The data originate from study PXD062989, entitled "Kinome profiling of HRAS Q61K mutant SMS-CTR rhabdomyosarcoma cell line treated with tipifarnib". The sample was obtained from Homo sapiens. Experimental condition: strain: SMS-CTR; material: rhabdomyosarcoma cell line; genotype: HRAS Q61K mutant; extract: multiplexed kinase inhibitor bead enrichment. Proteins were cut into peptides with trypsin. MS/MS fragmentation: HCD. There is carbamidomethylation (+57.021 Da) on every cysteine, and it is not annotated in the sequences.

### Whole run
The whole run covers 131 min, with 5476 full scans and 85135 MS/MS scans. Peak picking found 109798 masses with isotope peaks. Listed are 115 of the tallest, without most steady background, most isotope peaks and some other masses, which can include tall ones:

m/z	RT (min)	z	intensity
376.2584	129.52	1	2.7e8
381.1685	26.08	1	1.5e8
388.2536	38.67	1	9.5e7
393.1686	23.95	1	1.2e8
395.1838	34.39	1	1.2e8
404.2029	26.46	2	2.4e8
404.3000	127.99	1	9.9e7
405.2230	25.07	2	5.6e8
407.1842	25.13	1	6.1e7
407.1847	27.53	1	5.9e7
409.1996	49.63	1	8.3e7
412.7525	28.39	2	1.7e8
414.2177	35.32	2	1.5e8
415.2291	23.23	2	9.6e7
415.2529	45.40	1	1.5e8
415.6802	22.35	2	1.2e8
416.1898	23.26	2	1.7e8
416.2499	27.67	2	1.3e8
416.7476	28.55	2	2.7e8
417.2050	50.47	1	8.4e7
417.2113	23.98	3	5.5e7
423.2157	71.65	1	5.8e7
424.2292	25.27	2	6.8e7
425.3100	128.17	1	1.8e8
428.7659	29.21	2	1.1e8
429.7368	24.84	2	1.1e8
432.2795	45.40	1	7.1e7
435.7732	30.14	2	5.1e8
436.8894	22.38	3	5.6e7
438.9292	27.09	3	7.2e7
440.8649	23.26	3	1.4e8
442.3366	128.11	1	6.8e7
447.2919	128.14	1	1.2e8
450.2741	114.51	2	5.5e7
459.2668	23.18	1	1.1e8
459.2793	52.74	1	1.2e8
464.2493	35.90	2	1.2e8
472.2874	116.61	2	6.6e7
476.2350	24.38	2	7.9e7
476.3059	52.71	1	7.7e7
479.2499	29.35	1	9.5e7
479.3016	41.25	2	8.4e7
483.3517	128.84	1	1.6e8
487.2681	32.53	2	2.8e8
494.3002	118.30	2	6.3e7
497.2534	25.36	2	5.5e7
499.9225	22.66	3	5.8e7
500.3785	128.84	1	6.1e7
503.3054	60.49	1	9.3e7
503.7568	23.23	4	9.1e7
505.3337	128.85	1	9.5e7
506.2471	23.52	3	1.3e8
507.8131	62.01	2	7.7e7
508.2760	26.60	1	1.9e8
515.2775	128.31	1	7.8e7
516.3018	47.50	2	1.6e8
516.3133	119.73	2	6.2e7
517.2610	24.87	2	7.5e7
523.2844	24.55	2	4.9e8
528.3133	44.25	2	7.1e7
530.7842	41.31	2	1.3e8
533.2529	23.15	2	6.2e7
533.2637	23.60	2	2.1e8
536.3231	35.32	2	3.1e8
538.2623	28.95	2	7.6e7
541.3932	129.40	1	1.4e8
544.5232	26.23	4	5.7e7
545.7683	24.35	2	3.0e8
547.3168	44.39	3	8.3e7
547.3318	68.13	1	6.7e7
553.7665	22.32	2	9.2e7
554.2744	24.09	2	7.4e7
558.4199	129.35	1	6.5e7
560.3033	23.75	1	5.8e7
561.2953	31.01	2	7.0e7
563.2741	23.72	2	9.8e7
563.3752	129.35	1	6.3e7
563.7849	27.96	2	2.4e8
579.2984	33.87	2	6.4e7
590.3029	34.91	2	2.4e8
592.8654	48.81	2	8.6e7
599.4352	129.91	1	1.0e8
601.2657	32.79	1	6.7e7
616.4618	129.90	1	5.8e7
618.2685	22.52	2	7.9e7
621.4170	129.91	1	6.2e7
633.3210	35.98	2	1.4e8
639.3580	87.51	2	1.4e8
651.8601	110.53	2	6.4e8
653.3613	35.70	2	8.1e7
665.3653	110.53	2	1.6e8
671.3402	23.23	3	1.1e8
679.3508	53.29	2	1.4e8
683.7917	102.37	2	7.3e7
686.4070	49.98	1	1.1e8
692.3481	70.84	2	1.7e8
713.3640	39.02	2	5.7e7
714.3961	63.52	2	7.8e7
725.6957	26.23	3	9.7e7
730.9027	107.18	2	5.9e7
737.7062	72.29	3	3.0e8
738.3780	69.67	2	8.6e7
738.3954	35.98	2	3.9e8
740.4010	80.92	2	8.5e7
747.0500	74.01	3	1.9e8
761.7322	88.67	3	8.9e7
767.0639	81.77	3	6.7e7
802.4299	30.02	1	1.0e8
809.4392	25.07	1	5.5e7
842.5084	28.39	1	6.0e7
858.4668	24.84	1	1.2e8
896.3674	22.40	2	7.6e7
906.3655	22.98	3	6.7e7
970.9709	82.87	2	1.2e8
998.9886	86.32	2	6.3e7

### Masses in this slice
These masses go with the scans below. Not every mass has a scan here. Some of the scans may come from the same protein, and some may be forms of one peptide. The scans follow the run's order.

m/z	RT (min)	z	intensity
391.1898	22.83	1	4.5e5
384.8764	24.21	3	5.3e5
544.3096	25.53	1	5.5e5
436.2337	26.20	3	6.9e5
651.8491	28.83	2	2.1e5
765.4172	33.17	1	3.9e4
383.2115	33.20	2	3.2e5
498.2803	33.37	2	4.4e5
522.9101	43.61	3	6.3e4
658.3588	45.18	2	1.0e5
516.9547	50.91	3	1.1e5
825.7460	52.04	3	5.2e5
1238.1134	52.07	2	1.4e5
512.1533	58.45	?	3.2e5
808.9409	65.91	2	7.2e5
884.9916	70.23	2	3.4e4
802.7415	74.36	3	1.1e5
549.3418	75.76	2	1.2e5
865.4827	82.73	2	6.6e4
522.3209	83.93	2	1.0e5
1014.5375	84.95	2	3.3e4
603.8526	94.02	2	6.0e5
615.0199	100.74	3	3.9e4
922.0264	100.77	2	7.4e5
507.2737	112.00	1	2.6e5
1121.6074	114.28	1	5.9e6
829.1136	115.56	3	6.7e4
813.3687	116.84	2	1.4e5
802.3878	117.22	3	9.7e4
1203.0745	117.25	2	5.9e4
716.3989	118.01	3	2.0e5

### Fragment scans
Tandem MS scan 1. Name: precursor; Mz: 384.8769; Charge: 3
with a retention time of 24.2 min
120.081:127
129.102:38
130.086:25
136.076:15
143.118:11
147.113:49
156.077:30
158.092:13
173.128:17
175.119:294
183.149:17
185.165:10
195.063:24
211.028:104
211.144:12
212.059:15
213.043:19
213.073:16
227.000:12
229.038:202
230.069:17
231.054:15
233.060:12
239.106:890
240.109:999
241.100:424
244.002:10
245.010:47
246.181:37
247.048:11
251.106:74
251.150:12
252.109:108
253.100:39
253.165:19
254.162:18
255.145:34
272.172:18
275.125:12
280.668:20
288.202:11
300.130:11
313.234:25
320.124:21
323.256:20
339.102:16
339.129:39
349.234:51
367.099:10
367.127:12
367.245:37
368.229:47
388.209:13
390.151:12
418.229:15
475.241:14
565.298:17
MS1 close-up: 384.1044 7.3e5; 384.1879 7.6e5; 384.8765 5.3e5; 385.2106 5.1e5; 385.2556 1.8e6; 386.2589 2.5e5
Proposed peptides:
* IHHSLFGDVK	90%
Source protein: Melanoma-associated antigen D2 (MAGED2, Q9UNF1)
Fragment ions:
147.113	y1
246.181	y2
418.229	y4
565.298	y5
251.150	b2
388.209	b3
475.241	b4
129.102	y1-H2O
130.086	y1-NH3
120.081	imm. F

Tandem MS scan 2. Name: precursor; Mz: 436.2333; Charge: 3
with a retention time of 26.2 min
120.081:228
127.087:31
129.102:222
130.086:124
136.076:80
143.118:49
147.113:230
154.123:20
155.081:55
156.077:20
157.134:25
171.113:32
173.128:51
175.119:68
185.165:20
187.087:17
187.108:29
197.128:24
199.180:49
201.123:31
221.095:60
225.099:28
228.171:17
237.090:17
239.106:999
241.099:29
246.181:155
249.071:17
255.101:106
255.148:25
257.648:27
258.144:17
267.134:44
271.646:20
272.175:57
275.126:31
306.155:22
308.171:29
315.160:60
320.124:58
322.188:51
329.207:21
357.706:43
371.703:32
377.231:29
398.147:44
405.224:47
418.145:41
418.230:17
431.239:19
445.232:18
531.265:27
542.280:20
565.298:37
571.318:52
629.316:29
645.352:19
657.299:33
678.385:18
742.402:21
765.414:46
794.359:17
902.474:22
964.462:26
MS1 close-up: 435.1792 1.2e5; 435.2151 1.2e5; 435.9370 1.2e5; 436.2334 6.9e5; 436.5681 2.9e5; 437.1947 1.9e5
Against scan 1, the neutral mass is about 154.07 Da heavier. The peaks in common include scan 1's y1, y2, y4 and y5. Moved by the same mass: that scan's b2 to 405.224 (b4 here), b3 to 542.280 (b5 here), b4 to 629.316 (b6 here).
Proposed peptides:
* PGIHHSLFGDVK	99%
Source protein: Melanoma-associated antigen D2 (MAGED2, Q9UNF1)
Fragment ions:
147.113	y1
246.181	y2
418.230	y4
565.298	y5
678.385	y6
765.414	y7
902.474	y8
155.081	b2
405.224	b4
542.280	b5
271.646	b5^2
629.316	b6
315.160	b6^2
742.402	b7
371.703	b7^2
531.265	b10^2
129.102	y1-H2O
130.086	y1-NH3
228.171	y2-H2O
306.155	b6-H2O^2
127.087	a2
377.231	a4
308.171	int(GIH)
320.124	int(FGD)
445.232	int(GIHH)
120.081	imm. F

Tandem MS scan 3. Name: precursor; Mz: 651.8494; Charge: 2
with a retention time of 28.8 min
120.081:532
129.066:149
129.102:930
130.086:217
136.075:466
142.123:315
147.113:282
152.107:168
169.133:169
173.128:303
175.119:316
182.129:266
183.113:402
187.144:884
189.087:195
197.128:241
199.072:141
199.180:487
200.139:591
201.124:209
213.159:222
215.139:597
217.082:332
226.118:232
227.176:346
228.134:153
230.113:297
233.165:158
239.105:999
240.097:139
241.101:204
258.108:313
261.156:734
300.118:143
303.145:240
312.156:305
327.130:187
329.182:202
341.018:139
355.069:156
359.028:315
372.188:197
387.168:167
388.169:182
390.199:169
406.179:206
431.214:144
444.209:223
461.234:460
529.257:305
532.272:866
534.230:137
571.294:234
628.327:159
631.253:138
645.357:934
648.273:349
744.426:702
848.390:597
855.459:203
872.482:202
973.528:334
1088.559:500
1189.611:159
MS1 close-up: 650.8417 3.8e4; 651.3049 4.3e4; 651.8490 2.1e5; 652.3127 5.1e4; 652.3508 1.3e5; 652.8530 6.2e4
Proposed peptides:
* LTDTQVLAAENK	99%
Source protein: Melanoma-associated antigen D2 (MAGED2, Q9UNF1)
Fragment ions:
147.113	y1
261.156	y2
390.199	y3
461.234	y4
532.272	y5
645.357	y6
744.426	y7
872.482	y8
973.528	y9
1088.559	y10
1189.611	y11
215.139	b2
431.214	b4
129.102	y1-H2O
130.086	y1-NH3
372.188	y3-H2O
444.209	y4-NH3
628.327	y6-NH3
855.459	y8-NH3
197.128	b2-H2O
312.156	b3-H2O
187.144	a2
189.087	int(TD-CO)
199.072	int(TD-H2O)
200.139	int(QV-CO)
213.159	int(VL)
217.082	int(TD)
228.134	int(QV)
230.113	int(TQ)
329.182	int(TQV)

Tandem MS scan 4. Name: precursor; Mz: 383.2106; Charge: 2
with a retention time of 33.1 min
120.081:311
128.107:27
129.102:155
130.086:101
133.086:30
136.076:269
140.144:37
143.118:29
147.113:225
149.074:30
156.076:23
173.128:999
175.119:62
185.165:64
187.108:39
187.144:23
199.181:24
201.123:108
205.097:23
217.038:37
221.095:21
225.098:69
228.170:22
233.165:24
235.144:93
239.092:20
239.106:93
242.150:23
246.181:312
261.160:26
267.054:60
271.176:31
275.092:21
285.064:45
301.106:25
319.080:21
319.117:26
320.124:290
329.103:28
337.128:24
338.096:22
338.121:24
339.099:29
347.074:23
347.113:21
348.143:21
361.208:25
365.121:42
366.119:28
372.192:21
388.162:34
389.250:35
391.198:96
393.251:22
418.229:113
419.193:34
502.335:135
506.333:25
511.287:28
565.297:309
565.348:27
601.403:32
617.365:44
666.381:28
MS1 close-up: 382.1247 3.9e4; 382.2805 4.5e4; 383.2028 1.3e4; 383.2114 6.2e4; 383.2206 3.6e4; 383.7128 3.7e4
Compared with scan 1, the neutral mass is about 387.20 Da lighter. Recurring here: scan 1's y1, y2, y4 and y5.
Proposed peptides:
* SLFGDVK	98%
Source protein: Melanoma-associated antigen D2 (MAGED2, Q9UNF1)
Fragment ions:
147.113	y1
246.181	y2
361.208	y3
418.229	y4
565.297	y5
201.123	b2
129.102	y1-H2O
130.086	y1-NH3
228.170	y2-H2O
173.128	a2
205.097	int(FG)
233.165	int(LF-CO)
261.160	int(LF)
320.124	int(FGD)
419.193	int(FGDV)
120.081	imm. F

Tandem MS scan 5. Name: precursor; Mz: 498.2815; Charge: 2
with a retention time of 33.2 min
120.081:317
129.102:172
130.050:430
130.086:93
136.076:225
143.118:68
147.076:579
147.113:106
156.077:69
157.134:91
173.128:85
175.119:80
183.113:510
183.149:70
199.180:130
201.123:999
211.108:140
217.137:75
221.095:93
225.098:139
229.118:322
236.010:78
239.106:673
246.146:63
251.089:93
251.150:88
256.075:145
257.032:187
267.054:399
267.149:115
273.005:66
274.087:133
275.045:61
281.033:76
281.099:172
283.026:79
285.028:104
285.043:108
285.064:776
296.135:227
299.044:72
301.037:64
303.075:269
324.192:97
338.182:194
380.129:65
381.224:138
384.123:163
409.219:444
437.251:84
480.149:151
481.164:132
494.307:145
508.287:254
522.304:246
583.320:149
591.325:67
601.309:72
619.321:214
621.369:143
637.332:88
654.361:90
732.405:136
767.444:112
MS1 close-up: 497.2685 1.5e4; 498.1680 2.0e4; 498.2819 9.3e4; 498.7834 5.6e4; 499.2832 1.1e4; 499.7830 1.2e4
Proposed peptides:
* EVLASHLVQ	99%
Source protein: Transportin-2 (TNPO2, O14787)
Fragment ions:
147.076	y1
246.146	y2
583.320	y5
654.361	y6
767.444	y7
229.118	b2
637.332	b6
130.050	y1-NH3
211.108	b2-H2O
324.192	b3-H2O
619.321	b6-H2O
732.405	b7-H2O
201.123	a2
296.135	int(ASH)
338.182	int(SHL)
409.219	int(LASH)
437.251	int(SHLV)

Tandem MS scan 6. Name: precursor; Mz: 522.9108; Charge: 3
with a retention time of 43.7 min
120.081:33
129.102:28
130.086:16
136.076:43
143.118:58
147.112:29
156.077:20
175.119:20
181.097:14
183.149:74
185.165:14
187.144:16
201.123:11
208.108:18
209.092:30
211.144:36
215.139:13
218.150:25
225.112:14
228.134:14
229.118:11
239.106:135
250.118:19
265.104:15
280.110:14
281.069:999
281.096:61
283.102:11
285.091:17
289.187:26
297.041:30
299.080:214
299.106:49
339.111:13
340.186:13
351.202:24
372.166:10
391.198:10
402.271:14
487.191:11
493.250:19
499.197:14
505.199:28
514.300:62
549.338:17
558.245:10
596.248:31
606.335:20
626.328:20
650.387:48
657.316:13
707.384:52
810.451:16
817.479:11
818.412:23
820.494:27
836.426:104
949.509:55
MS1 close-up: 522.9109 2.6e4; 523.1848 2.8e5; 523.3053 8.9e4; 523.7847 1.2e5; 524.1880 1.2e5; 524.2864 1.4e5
Proposed peptides:
* YAHWVVSQPPDMH	75%
Source protein: Transportin-2 (TNPO2, O14787), if the peptide is right
Fragment ions:
156.077	y1
499.197	y4
596.248	y5
372.166	b3
558.245	b4
657.316	b5
136.076	imm. Y

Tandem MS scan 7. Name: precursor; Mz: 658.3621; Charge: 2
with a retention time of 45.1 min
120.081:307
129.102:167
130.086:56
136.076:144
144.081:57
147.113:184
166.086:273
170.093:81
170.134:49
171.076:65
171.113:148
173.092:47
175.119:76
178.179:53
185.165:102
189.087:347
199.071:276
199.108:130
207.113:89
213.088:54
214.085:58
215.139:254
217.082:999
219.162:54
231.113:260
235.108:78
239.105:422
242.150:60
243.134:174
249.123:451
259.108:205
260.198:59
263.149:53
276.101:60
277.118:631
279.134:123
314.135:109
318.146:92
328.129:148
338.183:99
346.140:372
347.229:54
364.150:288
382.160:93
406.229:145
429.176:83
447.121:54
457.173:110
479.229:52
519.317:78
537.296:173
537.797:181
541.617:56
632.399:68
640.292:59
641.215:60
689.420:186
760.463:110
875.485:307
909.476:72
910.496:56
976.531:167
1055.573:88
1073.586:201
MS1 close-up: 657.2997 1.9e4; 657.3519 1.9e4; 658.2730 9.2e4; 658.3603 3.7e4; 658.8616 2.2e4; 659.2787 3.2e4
Proposed peptides:
* LEPTDAGILGTTK	99%
Source protein: Melanoma-associated antigen D2 (MAGED2, Q9UNF1)
Fragment ions:
147.113	y1
406.229	y4
519.317	y5
632.399	y6
689.420	y7
760.463	y8
875.485	y9
976.531	y10
1073.586	y11
537.296	y11^2
243.134	b2
910.496	b9
129.102	y1-H2O
130.086	y1-NH3
1055.573	y11-H2O
215.139	a2
242.150	int(AGI)
314.135	int(PTD)
537.797	y11^2 13C

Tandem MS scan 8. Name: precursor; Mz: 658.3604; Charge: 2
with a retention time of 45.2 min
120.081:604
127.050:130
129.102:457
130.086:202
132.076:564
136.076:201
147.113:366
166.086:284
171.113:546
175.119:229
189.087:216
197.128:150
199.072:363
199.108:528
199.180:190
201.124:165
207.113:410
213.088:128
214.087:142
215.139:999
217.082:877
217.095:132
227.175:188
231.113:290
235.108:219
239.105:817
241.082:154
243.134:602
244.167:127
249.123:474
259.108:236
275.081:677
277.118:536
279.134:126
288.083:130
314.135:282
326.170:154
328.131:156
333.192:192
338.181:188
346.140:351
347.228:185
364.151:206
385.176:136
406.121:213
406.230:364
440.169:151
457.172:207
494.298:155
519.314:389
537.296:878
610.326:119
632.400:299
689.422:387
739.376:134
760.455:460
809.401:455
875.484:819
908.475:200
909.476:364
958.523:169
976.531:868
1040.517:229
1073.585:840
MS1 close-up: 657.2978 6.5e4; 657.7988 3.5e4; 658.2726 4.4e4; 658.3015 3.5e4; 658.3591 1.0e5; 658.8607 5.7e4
The same precursor as scan 7 and at about the same time. The peaks in common include scan 7's y5, y6, y7, y8, y9, y10, y11 and y11^2.
Proposed peptides:
* LEPTDAGILGTTK	99%
Source protein: Melanoma-associated antigen D2 (MAGED2, Q9UNF1)
Fragment ions:
147.113	y1
406.230	y4
519.314	y5
632.400	y6
689.422	y7
760.455	y8
875.484	y9
976.531	y10
1073.585	y11
537.296	y11^2
243.134	b2
129.102	y1-H2O
130.086	y1-NH3
958.523	y10-H2O
215.139	a2
314.135	int(PTD)

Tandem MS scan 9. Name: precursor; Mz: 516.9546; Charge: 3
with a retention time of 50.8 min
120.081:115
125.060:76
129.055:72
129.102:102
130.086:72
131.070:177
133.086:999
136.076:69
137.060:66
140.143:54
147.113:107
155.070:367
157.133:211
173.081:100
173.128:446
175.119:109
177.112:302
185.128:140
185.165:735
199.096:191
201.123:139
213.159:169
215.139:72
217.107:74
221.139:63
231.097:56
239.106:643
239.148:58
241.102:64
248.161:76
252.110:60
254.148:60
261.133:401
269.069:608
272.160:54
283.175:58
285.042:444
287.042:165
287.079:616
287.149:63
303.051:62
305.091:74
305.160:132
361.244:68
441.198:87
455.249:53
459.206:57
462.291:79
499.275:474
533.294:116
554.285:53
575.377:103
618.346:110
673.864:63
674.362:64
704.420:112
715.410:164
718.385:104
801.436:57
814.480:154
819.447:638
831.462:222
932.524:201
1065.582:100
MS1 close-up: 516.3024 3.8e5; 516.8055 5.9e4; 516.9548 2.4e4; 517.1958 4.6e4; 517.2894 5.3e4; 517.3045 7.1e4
Proposed peptides:
* LAEGLGGHVEQLVAR	90%
Source protein: Transportin-2 (TNPO2, O14787)
Fragment ions:
175.119	y1
715.410	y6
814.480	y7
1065.582	y10
533.294	y10^2
618.346	y12^2
718.385	y14^2
185.128	b2
673.864	y13-H2O^2
157.133	a2
674.362	y13-H2O^2 13C

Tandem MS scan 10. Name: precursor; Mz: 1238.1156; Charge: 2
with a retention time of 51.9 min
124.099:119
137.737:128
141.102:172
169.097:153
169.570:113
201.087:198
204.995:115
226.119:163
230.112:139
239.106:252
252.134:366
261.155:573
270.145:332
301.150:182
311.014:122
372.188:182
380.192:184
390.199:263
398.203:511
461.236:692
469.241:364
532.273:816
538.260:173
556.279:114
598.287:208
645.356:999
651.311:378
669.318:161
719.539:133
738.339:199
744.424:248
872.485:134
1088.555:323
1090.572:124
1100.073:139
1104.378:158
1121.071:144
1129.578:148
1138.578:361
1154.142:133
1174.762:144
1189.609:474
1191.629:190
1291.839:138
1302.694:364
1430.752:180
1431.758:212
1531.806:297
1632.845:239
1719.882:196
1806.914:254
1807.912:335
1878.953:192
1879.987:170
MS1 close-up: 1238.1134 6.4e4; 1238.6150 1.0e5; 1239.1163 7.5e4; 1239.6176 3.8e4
Against scan 3, this peptide measures about 1172.53 Da heavier. Recurring here: scan 3's y3, y4, y5, y6, y7, y8, y10 and y11.
Proposed peptides:
* EAPATQASSTTQLTDTQVLAAENK	99%
Source protein: Melanoma-associated antigen D2 (MAGED2, Q9UNF1)
Fragment ions:
261.155	y2
390.199	y3
461.236	y4
532.273	y5
645.356	y6
744.424	y7
872.485	y8
1088.555	y10
1189.609	y11
1302.694	y12
1430.752	y13
1531.806	y14
1632.845	y15
1719.882	y16
1806.914	y17
201.087	b2
598.287	b6
669.318	b7
372.188	y3-H2O
1129.578	y22-NH3^2
651.311	b7-H2O
738.339	b8-H2O
270.145	a3
141.102	int(AP-CO)
169.097	int(AP)
230.112	int(TQ)
301.150	int(ATQ)
398.203	int(PATQ)
469.241	int(PATQA)
1431.758	y13 13C
1807.912	y17 13C

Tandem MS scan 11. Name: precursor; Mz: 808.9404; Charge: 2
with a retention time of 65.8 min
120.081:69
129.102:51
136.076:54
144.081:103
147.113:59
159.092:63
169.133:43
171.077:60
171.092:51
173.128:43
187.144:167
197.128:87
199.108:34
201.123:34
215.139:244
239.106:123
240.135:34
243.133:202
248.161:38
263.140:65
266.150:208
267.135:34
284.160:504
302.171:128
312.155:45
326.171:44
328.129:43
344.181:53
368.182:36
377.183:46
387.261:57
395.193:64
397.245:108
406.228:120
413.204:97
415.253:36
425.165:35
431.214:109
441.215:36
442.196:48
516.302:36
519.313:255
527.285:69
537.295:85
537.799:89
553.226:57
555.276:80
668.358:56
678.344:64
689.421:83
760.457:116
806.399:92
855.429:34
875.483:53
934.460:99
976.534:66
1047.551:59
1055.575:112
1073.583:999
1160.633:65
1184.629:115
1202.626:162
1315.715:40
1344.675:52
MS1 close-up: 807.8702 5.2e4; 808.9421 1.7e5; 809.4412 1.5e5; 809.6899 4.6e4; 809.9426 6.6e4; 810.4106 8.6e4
Against scan 7, the neutral mass is about 301.16 Da heavier. The peaks in common include that scan's y4, y5, y7, y8, y9, y10, y11 and y11^2.
Proposed peptides:
* LSTLEPTDAGILGTTK	99%
Source protein: Melanoma-associated antigen D2 (MAGED2, Q9UNF1)
Fragment ions:
147.113	y1
248.161	y2
406.228	y4
519.313	y5
689.421	y7
760.457	y8
875.483	y9
976.534	y10
1073.583	y11
537.295	y11^2
1202.626	y12
1315.715	y13
201.123	b2
302.171	b3
415.253	b4
129.102	y1-H2O
1055.575	y11-H2O
284.160	b3-H2O
397.245	b4-H2O
173.128	a2
387.261	a4
187.144	int(TL-CO)
197.128	int(TL-H2O)
199.108	int(PT)
215.139	int(TL)
243.133	int(LE)
326.171	int(TLE-H2O)
344.181	int(TLE)
431.214	int(STLE)
442.196	int(PTDAG)
555.276	int(PTDAGI)
537.799	y11^2 13C

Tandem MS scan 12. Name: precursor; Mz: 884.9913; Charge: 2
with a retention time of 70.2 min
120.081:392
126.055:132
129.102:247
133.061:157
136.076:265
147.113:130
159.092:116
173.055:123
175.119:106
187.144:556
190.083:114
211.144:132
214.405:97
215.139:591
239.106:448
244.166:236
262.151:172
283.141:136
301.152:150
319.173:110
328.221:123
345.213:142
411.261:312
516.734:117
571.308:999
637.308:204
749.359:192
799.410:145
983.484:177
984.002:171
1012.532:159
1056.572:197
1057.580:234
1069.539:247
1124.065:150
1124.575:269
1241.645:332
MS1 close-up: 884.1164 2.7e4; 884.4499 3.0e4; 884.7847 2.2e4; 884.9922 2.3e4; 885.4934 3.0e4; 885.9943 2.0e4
Proposed peptides:
* TLLTVTQNVEVPETPK	99%
Source protein: Melanoma-associated antigen D2 (MAGED2, Q9UNF1)
Fragment ions:
147.113	y1
244.166	y2
345.213	y3
571.308	y5
1012.532	y9
1241.645	y11
215.139	b2
328.221	b3
129.102	y1-H2O
411.261	b4-H2O
187.144	a2

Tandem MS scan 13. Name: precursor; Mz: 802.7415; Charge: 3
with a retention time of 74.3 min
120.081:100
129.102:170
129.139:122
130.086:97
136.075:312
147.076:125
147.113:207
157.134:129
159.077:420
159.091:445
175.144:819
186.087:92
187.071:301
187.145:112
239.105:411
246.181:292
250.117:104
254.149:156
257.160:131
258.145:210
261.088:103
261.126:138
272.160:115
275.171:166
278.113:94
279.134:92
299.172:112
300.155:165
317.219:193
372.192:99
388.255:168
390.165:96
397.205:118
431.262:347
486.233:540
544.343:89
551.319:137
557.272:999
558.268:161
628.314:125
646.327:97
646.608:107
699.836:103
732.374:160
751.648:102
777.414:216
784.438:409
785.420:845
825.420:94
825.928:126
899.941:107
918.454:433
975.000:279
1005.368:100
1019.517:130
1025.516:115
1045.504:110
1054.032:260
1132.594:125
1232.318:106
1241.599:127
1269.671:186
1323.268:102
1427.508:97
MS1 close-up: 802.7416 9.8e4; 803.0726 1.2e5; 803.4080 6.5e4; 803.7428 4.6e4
Proposed peptides:
* DAIGTLADSVGHHLNQPEYIQK	99%
Source protein: Transportin-2 (TNPO2, O14787)
Fragment ions:
147.113	y1
275.171	y2
388.255	y3
551.319	y4
777.414	y6
1019.517	y8
1132.594	y9
1269.671	y10
732.374	y12^2
825.420	y14^2
918.454	y16^2
975.000	y17^2
1025.516	y18^2
1054.032	y19^2
187.071	b2
300.155	b3
129.102	y1-H2O
130.086	y1-NH3
257.160	y2-H2O
258.145	y2-NH3
159.077	a2
272.160	a3
390.165	int(PEY)
136.075	imm. Y
825.928	y14^2 13C

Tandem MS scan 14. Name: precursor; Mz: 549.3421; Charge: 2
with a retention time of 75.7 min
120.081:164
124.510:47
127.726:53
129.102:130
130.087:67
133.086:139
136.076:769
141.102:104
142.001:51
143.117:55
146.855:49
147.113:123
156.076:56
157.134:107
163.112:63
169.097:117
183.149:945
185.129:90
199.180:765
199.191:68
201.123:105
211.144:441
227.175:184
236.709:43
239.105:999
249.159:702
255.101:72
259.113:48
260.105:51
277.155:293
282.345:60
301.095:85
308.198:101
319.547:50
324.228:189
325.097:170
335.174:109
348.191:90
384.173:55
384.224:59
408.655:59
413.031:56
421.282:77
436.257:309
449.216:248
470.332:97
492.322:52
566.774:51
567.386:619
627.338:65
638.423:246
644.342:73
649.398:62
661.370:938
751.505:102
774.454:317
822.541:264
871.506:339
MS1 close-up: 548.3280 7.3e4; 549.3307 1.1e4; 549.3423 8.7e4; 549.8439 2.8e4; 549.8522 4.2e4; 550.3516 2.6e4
Proposed peptides:
* LIPILVNGMK	99%
Source protein: Transportin-2 (TNPO2, O14787)
Fragment ions:
147.113	y1
335.174	y3
449.216	y4
661.370	y6
774.454	y7
871.506	y8
436.257	y8^2
227.175	b2
324.228	b3
129.102	y1-H2O
130.087	y1-NH3
644.342	y6-NH3
199.180	a2
384.224	int(LVNG)

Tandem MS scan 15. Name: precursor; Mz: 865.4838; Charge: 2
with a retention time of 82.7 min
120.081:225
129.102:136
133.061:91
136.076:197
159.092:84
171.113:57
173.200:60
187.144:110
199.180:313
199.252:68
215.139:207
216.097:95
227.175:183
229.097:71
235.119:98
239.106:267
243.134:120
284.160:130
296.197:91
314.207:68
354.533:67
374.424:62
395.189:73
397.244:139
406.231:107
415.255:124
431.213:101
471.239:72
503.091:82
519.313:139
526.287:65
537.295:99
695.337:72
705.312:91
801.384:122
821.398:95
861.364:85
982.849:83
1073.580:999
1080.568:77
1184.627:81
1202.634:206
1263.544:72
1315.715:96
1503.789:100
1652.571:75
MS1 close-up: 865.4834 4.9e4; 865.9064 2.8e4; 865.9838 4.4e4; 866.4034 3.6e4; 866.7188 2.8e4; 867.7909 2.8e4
Compared with scan 11, this peptide measures about 113.09 Da heavier. Recurring here: scan 11's y4, y5, y11, y11^2, y12 and y13. Shifted by that mass: that scan's b2 to 314.207 (b3 here), b3 to 415.255 (b4 here).
Proposed peptides:
* LLSTLEPTDAGILGTTK	90%
Source protein: Melanoma-associated antigen D2 (MAGED2, Q9UNF1)
Fragment ions:
406.231	y4
519.313	y5
1073.580	y11
537.295	y11^2
1202.634	y12
1315.715	y13
1503.789	y15
227.175	b2
314.207	b3
415.255	b4
129.102	y1-H2O
296.197	b3-H2O
397.244	b4-H2O
199.180	a2
171.113	int(GI)
187.144	int(TL-CO)
215.139	int(TL)
243.134	int(LE)
431.213	int(STLE)

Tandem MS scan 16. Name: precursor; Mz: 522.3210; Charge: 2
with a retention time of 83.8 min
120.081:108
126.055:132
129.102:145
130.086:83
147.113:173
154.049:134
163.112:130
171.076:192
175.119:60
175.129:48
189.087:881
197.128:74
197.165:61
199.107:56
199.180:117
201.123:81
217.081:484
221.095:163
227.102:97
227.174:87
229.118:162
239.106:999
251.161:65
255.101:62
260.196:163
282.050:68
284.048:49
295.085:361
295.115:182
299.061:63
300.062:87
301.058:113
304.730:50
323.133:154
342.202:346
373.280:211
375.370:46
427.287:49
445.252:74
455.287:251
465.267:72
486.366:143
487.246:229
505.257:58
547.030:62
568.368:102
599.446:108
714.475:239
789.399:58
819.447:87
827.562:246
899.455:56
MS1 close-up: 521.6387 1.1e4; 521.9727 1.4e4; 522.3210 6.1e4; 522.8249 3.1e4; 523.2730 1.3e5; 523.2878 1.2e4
Proposed peptides:
* SEIDIILLK	99%
Source protein: Transportin-2 (TNPO2, O14787)
Fragment ions:
147.113	y1
260.196	y2
373.280	y3
486.366	y4
599.446	y5
714.475	y6
827.562	y7
217.081	b2
129.102	y1-H2O
130.086	y1-NH3
189.087	a2
342.202	int(IDI)
455.287	int(IDII)

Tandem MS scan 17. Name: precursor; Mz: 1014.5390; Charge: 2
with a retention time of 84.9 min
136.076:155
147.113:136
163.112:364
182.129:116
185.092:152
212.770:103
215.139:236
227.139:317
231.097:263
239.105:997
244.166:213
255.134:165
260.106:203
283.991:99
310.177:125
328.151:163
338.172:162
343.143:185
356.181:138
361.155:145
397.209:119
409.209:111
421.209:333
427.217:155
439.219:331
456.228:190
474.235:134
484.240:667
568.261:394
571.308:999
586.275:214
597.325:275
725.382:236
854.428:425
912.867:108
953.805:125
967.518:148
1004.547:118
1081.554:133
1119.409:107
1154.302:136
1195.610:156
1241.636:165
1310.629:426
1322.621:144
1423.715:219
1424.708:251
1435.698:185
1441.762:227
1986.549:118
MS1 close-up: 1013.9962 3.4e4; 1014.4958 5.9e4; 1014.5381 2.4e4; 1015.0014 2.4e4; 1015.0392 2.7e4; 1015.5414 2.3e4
Relative to scan 12, the neutral mass is about 259.10 Da heavier. Shared peaks include that scan's y1, y2, y5 and y11. Shifted by that mass: scan 12's b2 to 474.235 (b4 here).
Proposed peptides:
* MQTLLTVTQNVEVPETPK	90%
Source protein: Melanoma-associated antigen D2 (MAGED2, Q9UNF1)
Fragment ions:
147.113	y1
244.166	y2
571.308	y5
1241.636	y11
1441.762	y13
260.106	b2
361.155	b3
474.235	b4
227.139	y2-NH3
343.143	b3-H2O
456.228	b4-H2O
328.151	int(PET)
427.217	int(VPET)

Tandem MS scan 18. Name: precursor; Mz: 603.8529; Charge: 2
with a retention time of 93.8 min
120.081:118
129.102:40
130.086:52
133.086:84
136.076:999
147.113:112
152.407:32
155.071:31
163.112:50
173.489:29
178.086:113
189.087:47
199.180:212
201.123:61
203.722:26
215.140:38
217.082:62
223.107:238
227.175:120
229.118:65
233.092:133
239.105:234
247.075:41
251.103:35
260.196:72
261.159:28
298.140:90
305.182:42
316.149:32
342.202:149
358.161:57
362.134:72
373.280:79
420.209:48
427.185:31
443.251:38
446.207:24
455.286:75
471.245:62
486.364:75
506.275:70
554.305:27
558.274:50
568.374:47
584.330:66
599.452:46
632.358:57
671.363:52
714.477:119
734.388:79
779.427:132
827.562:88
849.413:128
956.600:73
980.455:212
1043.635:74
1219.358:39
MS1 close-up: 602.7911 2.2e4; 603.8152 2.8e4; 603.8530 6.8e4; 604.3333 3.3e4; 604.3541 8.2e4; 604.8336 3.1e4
Against scan 16, this peptide measures about 163.06 Da heavier. Shared peaks include that scan's y1, y2, y3, y4, y5, y6 and y7.
Proposed peptides:
* YSEIDIILLK	99%
Source protein: Transportin-2 (TNPO2, O14787)
Fragment ions:
147.113	y1
260.196	y2
373.280	y3
486.364	y4
599.452	y5
714.477	y6
827.562	y7
956.600	y8
1043.635	y9
251.103	b2
129.102	y1-H2O
130.086	y1-NH3
233.092	b2-H2O
362.134	b3-H2O
223.107	a2
189.087	int(SE-CO)
199.180	int(II-CO)
201.123	int(ID-CO)
217.082	int(SE)
227.175	int(II)
229.118	int(ID)
342.202	int(IDI)
358.161	int(EID)
455.286	int(IDII)
471.245	int(EIDI)
136.076	imm. Y
Probably co-isolated: DSLIFLVDASK, 2+, precursor 604.33. Ions: y3 305.182, b3 316.149, y4 420.209, y6 632.358, y7 779.427

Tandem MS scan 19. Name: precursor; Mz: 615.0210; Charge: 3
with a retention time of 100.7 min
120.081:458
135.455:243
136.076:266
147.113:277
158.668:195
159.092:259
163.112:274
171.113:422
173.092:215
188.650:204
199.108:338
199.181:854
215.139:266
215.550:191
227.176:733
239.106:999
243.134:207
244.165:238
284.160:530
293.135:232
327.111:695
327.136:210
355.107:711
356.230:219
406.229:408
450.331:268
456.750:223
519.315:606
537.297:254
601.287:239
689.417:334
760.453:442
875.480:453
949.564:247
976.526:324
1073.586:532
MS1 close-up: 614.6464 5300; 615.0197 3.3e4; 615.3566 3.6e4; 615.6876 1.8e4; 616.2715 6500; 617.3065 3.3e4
Relative to scan 15, this peptide measures about 113.09 Da heavier. Recurring here: scan 15's b2, y4, y5, y11 and y11^2.
Proposed peptides:
* ILLSTLEPTDAGILGTTK	99%
Source protein: Melanoma-associated antigen D2 (MAGED2, Q9UNF1)
Fragment ions:
147.113	y1
406.229	y4
519.315	y5
689.417	y7
760.453	y8
875.480	y9
976.526	y10
1073.586	y11
537.297	y11^2
227.176	b2
199.181	a2

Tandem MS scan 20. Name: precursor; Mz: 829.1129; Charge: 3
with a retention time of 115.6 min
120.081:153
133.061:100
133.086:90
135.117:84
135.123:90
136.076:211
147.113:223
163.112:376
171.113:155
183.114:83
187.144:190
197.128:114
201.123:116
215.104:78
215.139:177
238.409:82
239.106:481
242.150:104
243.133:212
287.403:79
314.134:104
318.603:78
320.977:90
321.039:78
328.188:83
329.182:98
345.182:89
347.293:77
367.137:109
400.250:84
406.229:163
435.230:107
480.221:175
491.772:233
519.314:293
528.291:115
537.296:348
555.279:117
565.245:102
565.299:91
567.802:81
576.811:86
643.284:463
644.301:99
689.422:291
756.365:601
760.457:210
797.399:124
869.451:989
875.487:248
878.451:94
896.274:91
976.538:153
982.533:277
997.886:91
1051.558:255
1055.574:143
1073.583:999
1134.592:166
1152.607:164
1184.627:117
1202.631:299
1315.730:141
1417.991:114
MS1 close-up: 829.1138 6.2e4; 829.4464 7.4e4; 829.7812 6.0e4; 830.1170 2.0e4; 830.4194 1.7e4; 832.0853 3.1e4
Relative to scan 19, the neutral mass is about 642.28 Da heavier. The peaks in common include scan 19's y4, y5, y7, y8, y9, y10, y11 and y11^2. Shifted by that mass: scan 19's b2 to 869.451 (b7 here).
Proposed peptides:
* NDHLYILLSTLEPTDAGILGTTK	99%
Source protein: Melanoma-associated antigen D2 (MAGED2, Q9UNF1)
Fragment ions:
147.113	y1
406.229	y4
519.314	y5
689.422	y7
760.457	y8
875.487	y9
976.538	y10
1073.583	y11
537.296	y11^2
1202.631	y12
367.137	b3
480.221	b4
643.284	b5
756.365	b6
869.451	b7
435.230	b7^2
982.533	b8
491.772	b8^2
1055.574	y11-H2O
528.291	y11-H2O^2
1184.627	y12-H2O
1051.558	b9-H2O
1152.607	b10-H2O
576.811	b10-H2O^2
171.113	int(GI)
183.114	int(LS-H2O)
187.144	int(TL-CO)
197.128	int(TL-H2O)
201.123	int(LS)
215.139	int(TL)
242.150	int(AGI)
243.133	int(LE)
314.134	int(PTD)
555.279	int(PTDAGI)
136.076	imm. Y

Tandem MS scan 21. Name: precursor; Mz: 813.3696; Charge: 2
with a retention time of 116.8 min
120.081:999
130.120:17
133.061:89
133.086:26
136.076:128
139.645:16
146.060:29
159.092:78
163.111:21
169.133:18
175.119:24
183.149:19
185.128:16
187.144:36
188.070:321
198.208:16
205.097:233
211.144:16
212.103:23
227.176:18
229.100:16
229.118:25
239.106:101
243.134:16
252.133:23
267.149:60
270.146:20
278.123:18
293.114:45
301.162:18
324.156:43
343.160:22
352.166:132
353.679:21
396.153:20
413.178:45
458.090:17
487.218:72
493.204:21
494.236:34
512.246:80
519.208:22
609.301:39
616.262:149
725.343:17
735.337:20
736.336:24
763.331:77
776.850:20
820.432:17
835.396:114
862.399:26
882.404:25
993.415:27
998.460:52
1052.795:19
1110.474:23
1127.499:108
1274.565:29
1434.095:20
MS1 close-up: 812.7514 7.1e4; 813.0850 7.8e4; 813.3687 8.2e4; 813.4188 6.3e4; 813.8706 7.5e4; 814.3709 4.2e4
Proposed peptides:
* VPNSNPPEYEFFW	99%
Source protein: Melanoma-associated antigen D2 (MAGED2, Q9UNF1)
Fragment ions:
205.097	y1
352.166	y2
512.246	b5
609.301	b6
835.396	b8
998.460	b9
1127.499	b10
1274.565	b11
494.236	b5-H2O
1110.474	b10-NH3
169.133	a2
212.103	int(PN)
293.114	int(EY)
324.156	int(PPE)
413.178	int(PNSN)
487.218	int(PPEY)
519.208	int(PEYE)
616.262	int(PPEYE)
763.331	int(PPEYEF)
120.081	imm. F
136.076	imm. Y
159.092	imm. W

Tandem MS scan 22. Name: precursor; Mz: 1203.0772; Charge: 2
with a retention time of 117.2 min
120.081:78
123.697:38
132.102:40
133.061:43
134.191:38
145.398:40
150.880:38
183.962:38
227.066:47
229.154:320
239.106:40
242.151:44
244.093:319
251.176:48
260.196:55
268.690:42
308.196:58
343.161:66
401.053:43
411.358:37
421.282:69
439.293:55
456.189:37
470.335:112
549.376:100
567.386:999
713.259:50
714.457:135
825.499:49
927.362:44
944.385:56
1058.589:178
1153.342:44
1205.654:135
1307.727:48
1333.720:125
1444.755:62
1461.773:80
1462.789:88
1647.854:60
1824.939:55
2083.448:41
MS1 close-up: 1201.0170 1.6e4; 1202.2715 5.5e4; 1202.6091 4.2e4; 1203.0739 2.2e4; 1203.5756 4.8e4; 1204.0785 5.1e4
Proposed peptides:
* DQVGEDNWQQFSEQFPPLLK	99%
Source protein: Transportin-2 (TNPO2, O14787)
Fragment ions:
260.196	y2
470.335	y4
567.386	y5
714.457	y6
1058.589	y9
1205.654	y10
1333.720	y11
1461.773	y12
1647.854	y13
244.093	b2
343.161	b3
944.385	b8
1444.755	y12-NH3
227.066	b2-NH3
308.196	int(PPL)
421.282	int(PPLL)
120.081	imm. F

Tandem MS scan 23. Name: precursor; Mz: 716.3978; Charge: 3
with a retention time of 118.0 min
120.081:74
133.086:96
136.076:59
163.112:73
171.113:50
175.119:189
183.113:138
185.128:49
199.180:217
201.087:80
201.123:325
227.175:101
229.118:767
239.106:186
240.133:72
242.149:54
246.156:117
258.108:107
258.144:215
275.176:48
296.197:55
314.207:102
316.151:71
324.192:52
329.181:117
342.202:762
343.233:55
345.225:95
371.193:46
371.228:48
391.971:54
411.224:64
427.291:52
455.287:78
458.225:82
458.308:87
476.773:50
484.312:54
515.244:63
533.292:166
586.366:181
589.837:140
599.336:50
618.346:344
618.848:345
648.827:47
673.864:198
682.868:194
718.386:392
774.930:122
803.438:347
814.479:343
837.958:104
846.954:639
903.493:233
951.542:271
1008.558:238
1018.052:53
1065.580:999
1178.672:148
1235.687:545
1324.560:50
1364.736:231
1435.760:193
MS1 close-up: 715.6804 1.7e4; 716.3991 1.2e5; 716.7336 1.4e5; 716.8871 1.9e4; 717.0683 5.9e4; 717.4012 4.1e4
Against scan 9, the neutral mass is about 598.33 Da heavier. The peaks in common include scan 9's y1, y7, y10, y10^2, y12^2 and y14^2.
Proposed peptides:
* LDLLSGLAEGLGGHVEQLVAR	99%
Source protein: Transportin-2 (TNPO2, O14787)
Fragment ions:
175.119	y1
246.156	y2
345.225	y3
458.308	y4
586.366	y5
814.479	y7
951.542	y8
1008.558	y9
1065.580	y10
533.292	y10^2
1178.672	y11
589.837	y11^2
1235.687	y12
618.346	y12^2
1364.736	y13
682.868	y13^2
1435.760	y14
718.386	y14^2
774.930	y15^2
803.438	y16^2
846.954	y17^2
903.493	y18^2
229.118	b2
342.202	b3
455.287	b4
599.336	b6
673.864	y13-H2O^2
324.192	b3-H2O
201.123	a2
314.207	a3
427.291	a4
171.113	int(GL)
185.128	int(LA)
199.180	int(LL-CO)
201.087	int(AE)
227.175	int(LL)
240.133	int(LSG-H2O)
242.149	int(QL)
258.108	int(EQ)
258.144	int(LSG)
329.181	int(SGLA)
371.193	int(EQL)
371.228	int(LLSG)
618.848	y12^2 13C

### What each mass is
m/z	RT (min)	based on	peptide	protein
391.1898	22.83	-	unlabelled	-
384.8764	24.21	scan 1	IHHSLFGDVK	MAGED2
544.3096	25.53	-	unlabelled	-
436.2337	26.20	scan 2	PGIHHSLFGDVK	MAGED2
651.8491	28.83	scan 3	LTDTQVLAAENK	MAGED2
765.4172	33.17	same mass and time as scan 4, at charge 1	SLFGDVK	MAGED2
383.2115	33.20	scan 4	SLFGDVK	MAGED2
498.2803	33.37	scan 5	EVLASHLVQ	TNPO2
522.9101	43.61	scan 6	YAHWVVSQPPDMH (uncertain)	TNPO2, if the peptide is right
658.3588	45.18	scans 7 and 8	LEPTDAGILGTTK	MAGED2
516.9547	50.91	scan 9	LAEGLGGHVEQLVAR	TNPO2
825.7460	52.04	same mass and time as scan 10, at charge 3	EAPATQASSTTQLTDTQVLAAENK	MAGED2
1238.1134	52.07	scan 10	EAPATQASSTTQLTDTQVLAAENK	MAGED2
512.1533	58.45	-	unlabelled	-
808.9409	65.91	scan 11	LSTLEPTDAGILGTTK	MAGED2
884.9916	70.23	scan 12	TLLTVTQNVEVPETPK	MAGED2
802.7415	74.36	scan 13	DAIGTLADSVGHHLNQPEYIQK	TNPO2
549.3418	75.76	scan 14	LIPILVNGMK	TNPO2
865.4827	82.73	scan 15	LLSTLEPTDAGILGTTK	MAGED2
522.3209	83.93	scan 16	SEIDIILLK	TNPO2
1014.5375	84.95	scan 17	MQTLLTVTQNVEVPETPK	MAGED2
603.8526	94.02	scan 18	YSEIDIILLK	TNPO2
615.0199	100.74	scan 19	ILLSTLEPTDAGILGTTK	MAGED2
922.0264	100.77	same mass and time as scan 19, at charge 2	ILLSTLEPTDAGILGTTK	MAGED2
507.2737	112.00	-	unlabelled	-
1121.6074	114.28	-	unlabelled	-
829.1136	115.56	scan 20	NDHLYILLSTLEPTDAGILGTTK	MAGED2
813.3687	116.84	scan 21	VPNSNPPEYEFFW	MAGED2
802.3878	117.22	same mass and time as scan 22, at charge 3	DQVGEDNWQQFSEQFPPLLK	TNPO2
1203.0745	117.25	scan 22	DQVGEDNWQQFSEQFPPLLK	TNPO2
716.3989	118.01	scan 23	LDLLSGLAEGLGGHVEQLVAR	TNPO2

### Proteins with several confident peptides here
- Scans 1, 2, 3, 4, 7, 8, 10, 11, 12, 15, 17, 19, 20 and 21: 13 peptides of Melanoma-associated antigen D2 (MAGED2, Q9UNF1). These scans cover residues 27-44, 77-100, 342-364, 402-413 and 431-443 of its 606 residues.
- Scans 5, 9, 13, 14, 16, 18, 22 and 23: 8 peptides of Transportin-2 (TNPO2, O14787). These scans cover residues 289-317, 540-561, 642-662 and 869-888 of its 897 residues. Scan 6 may belong here too.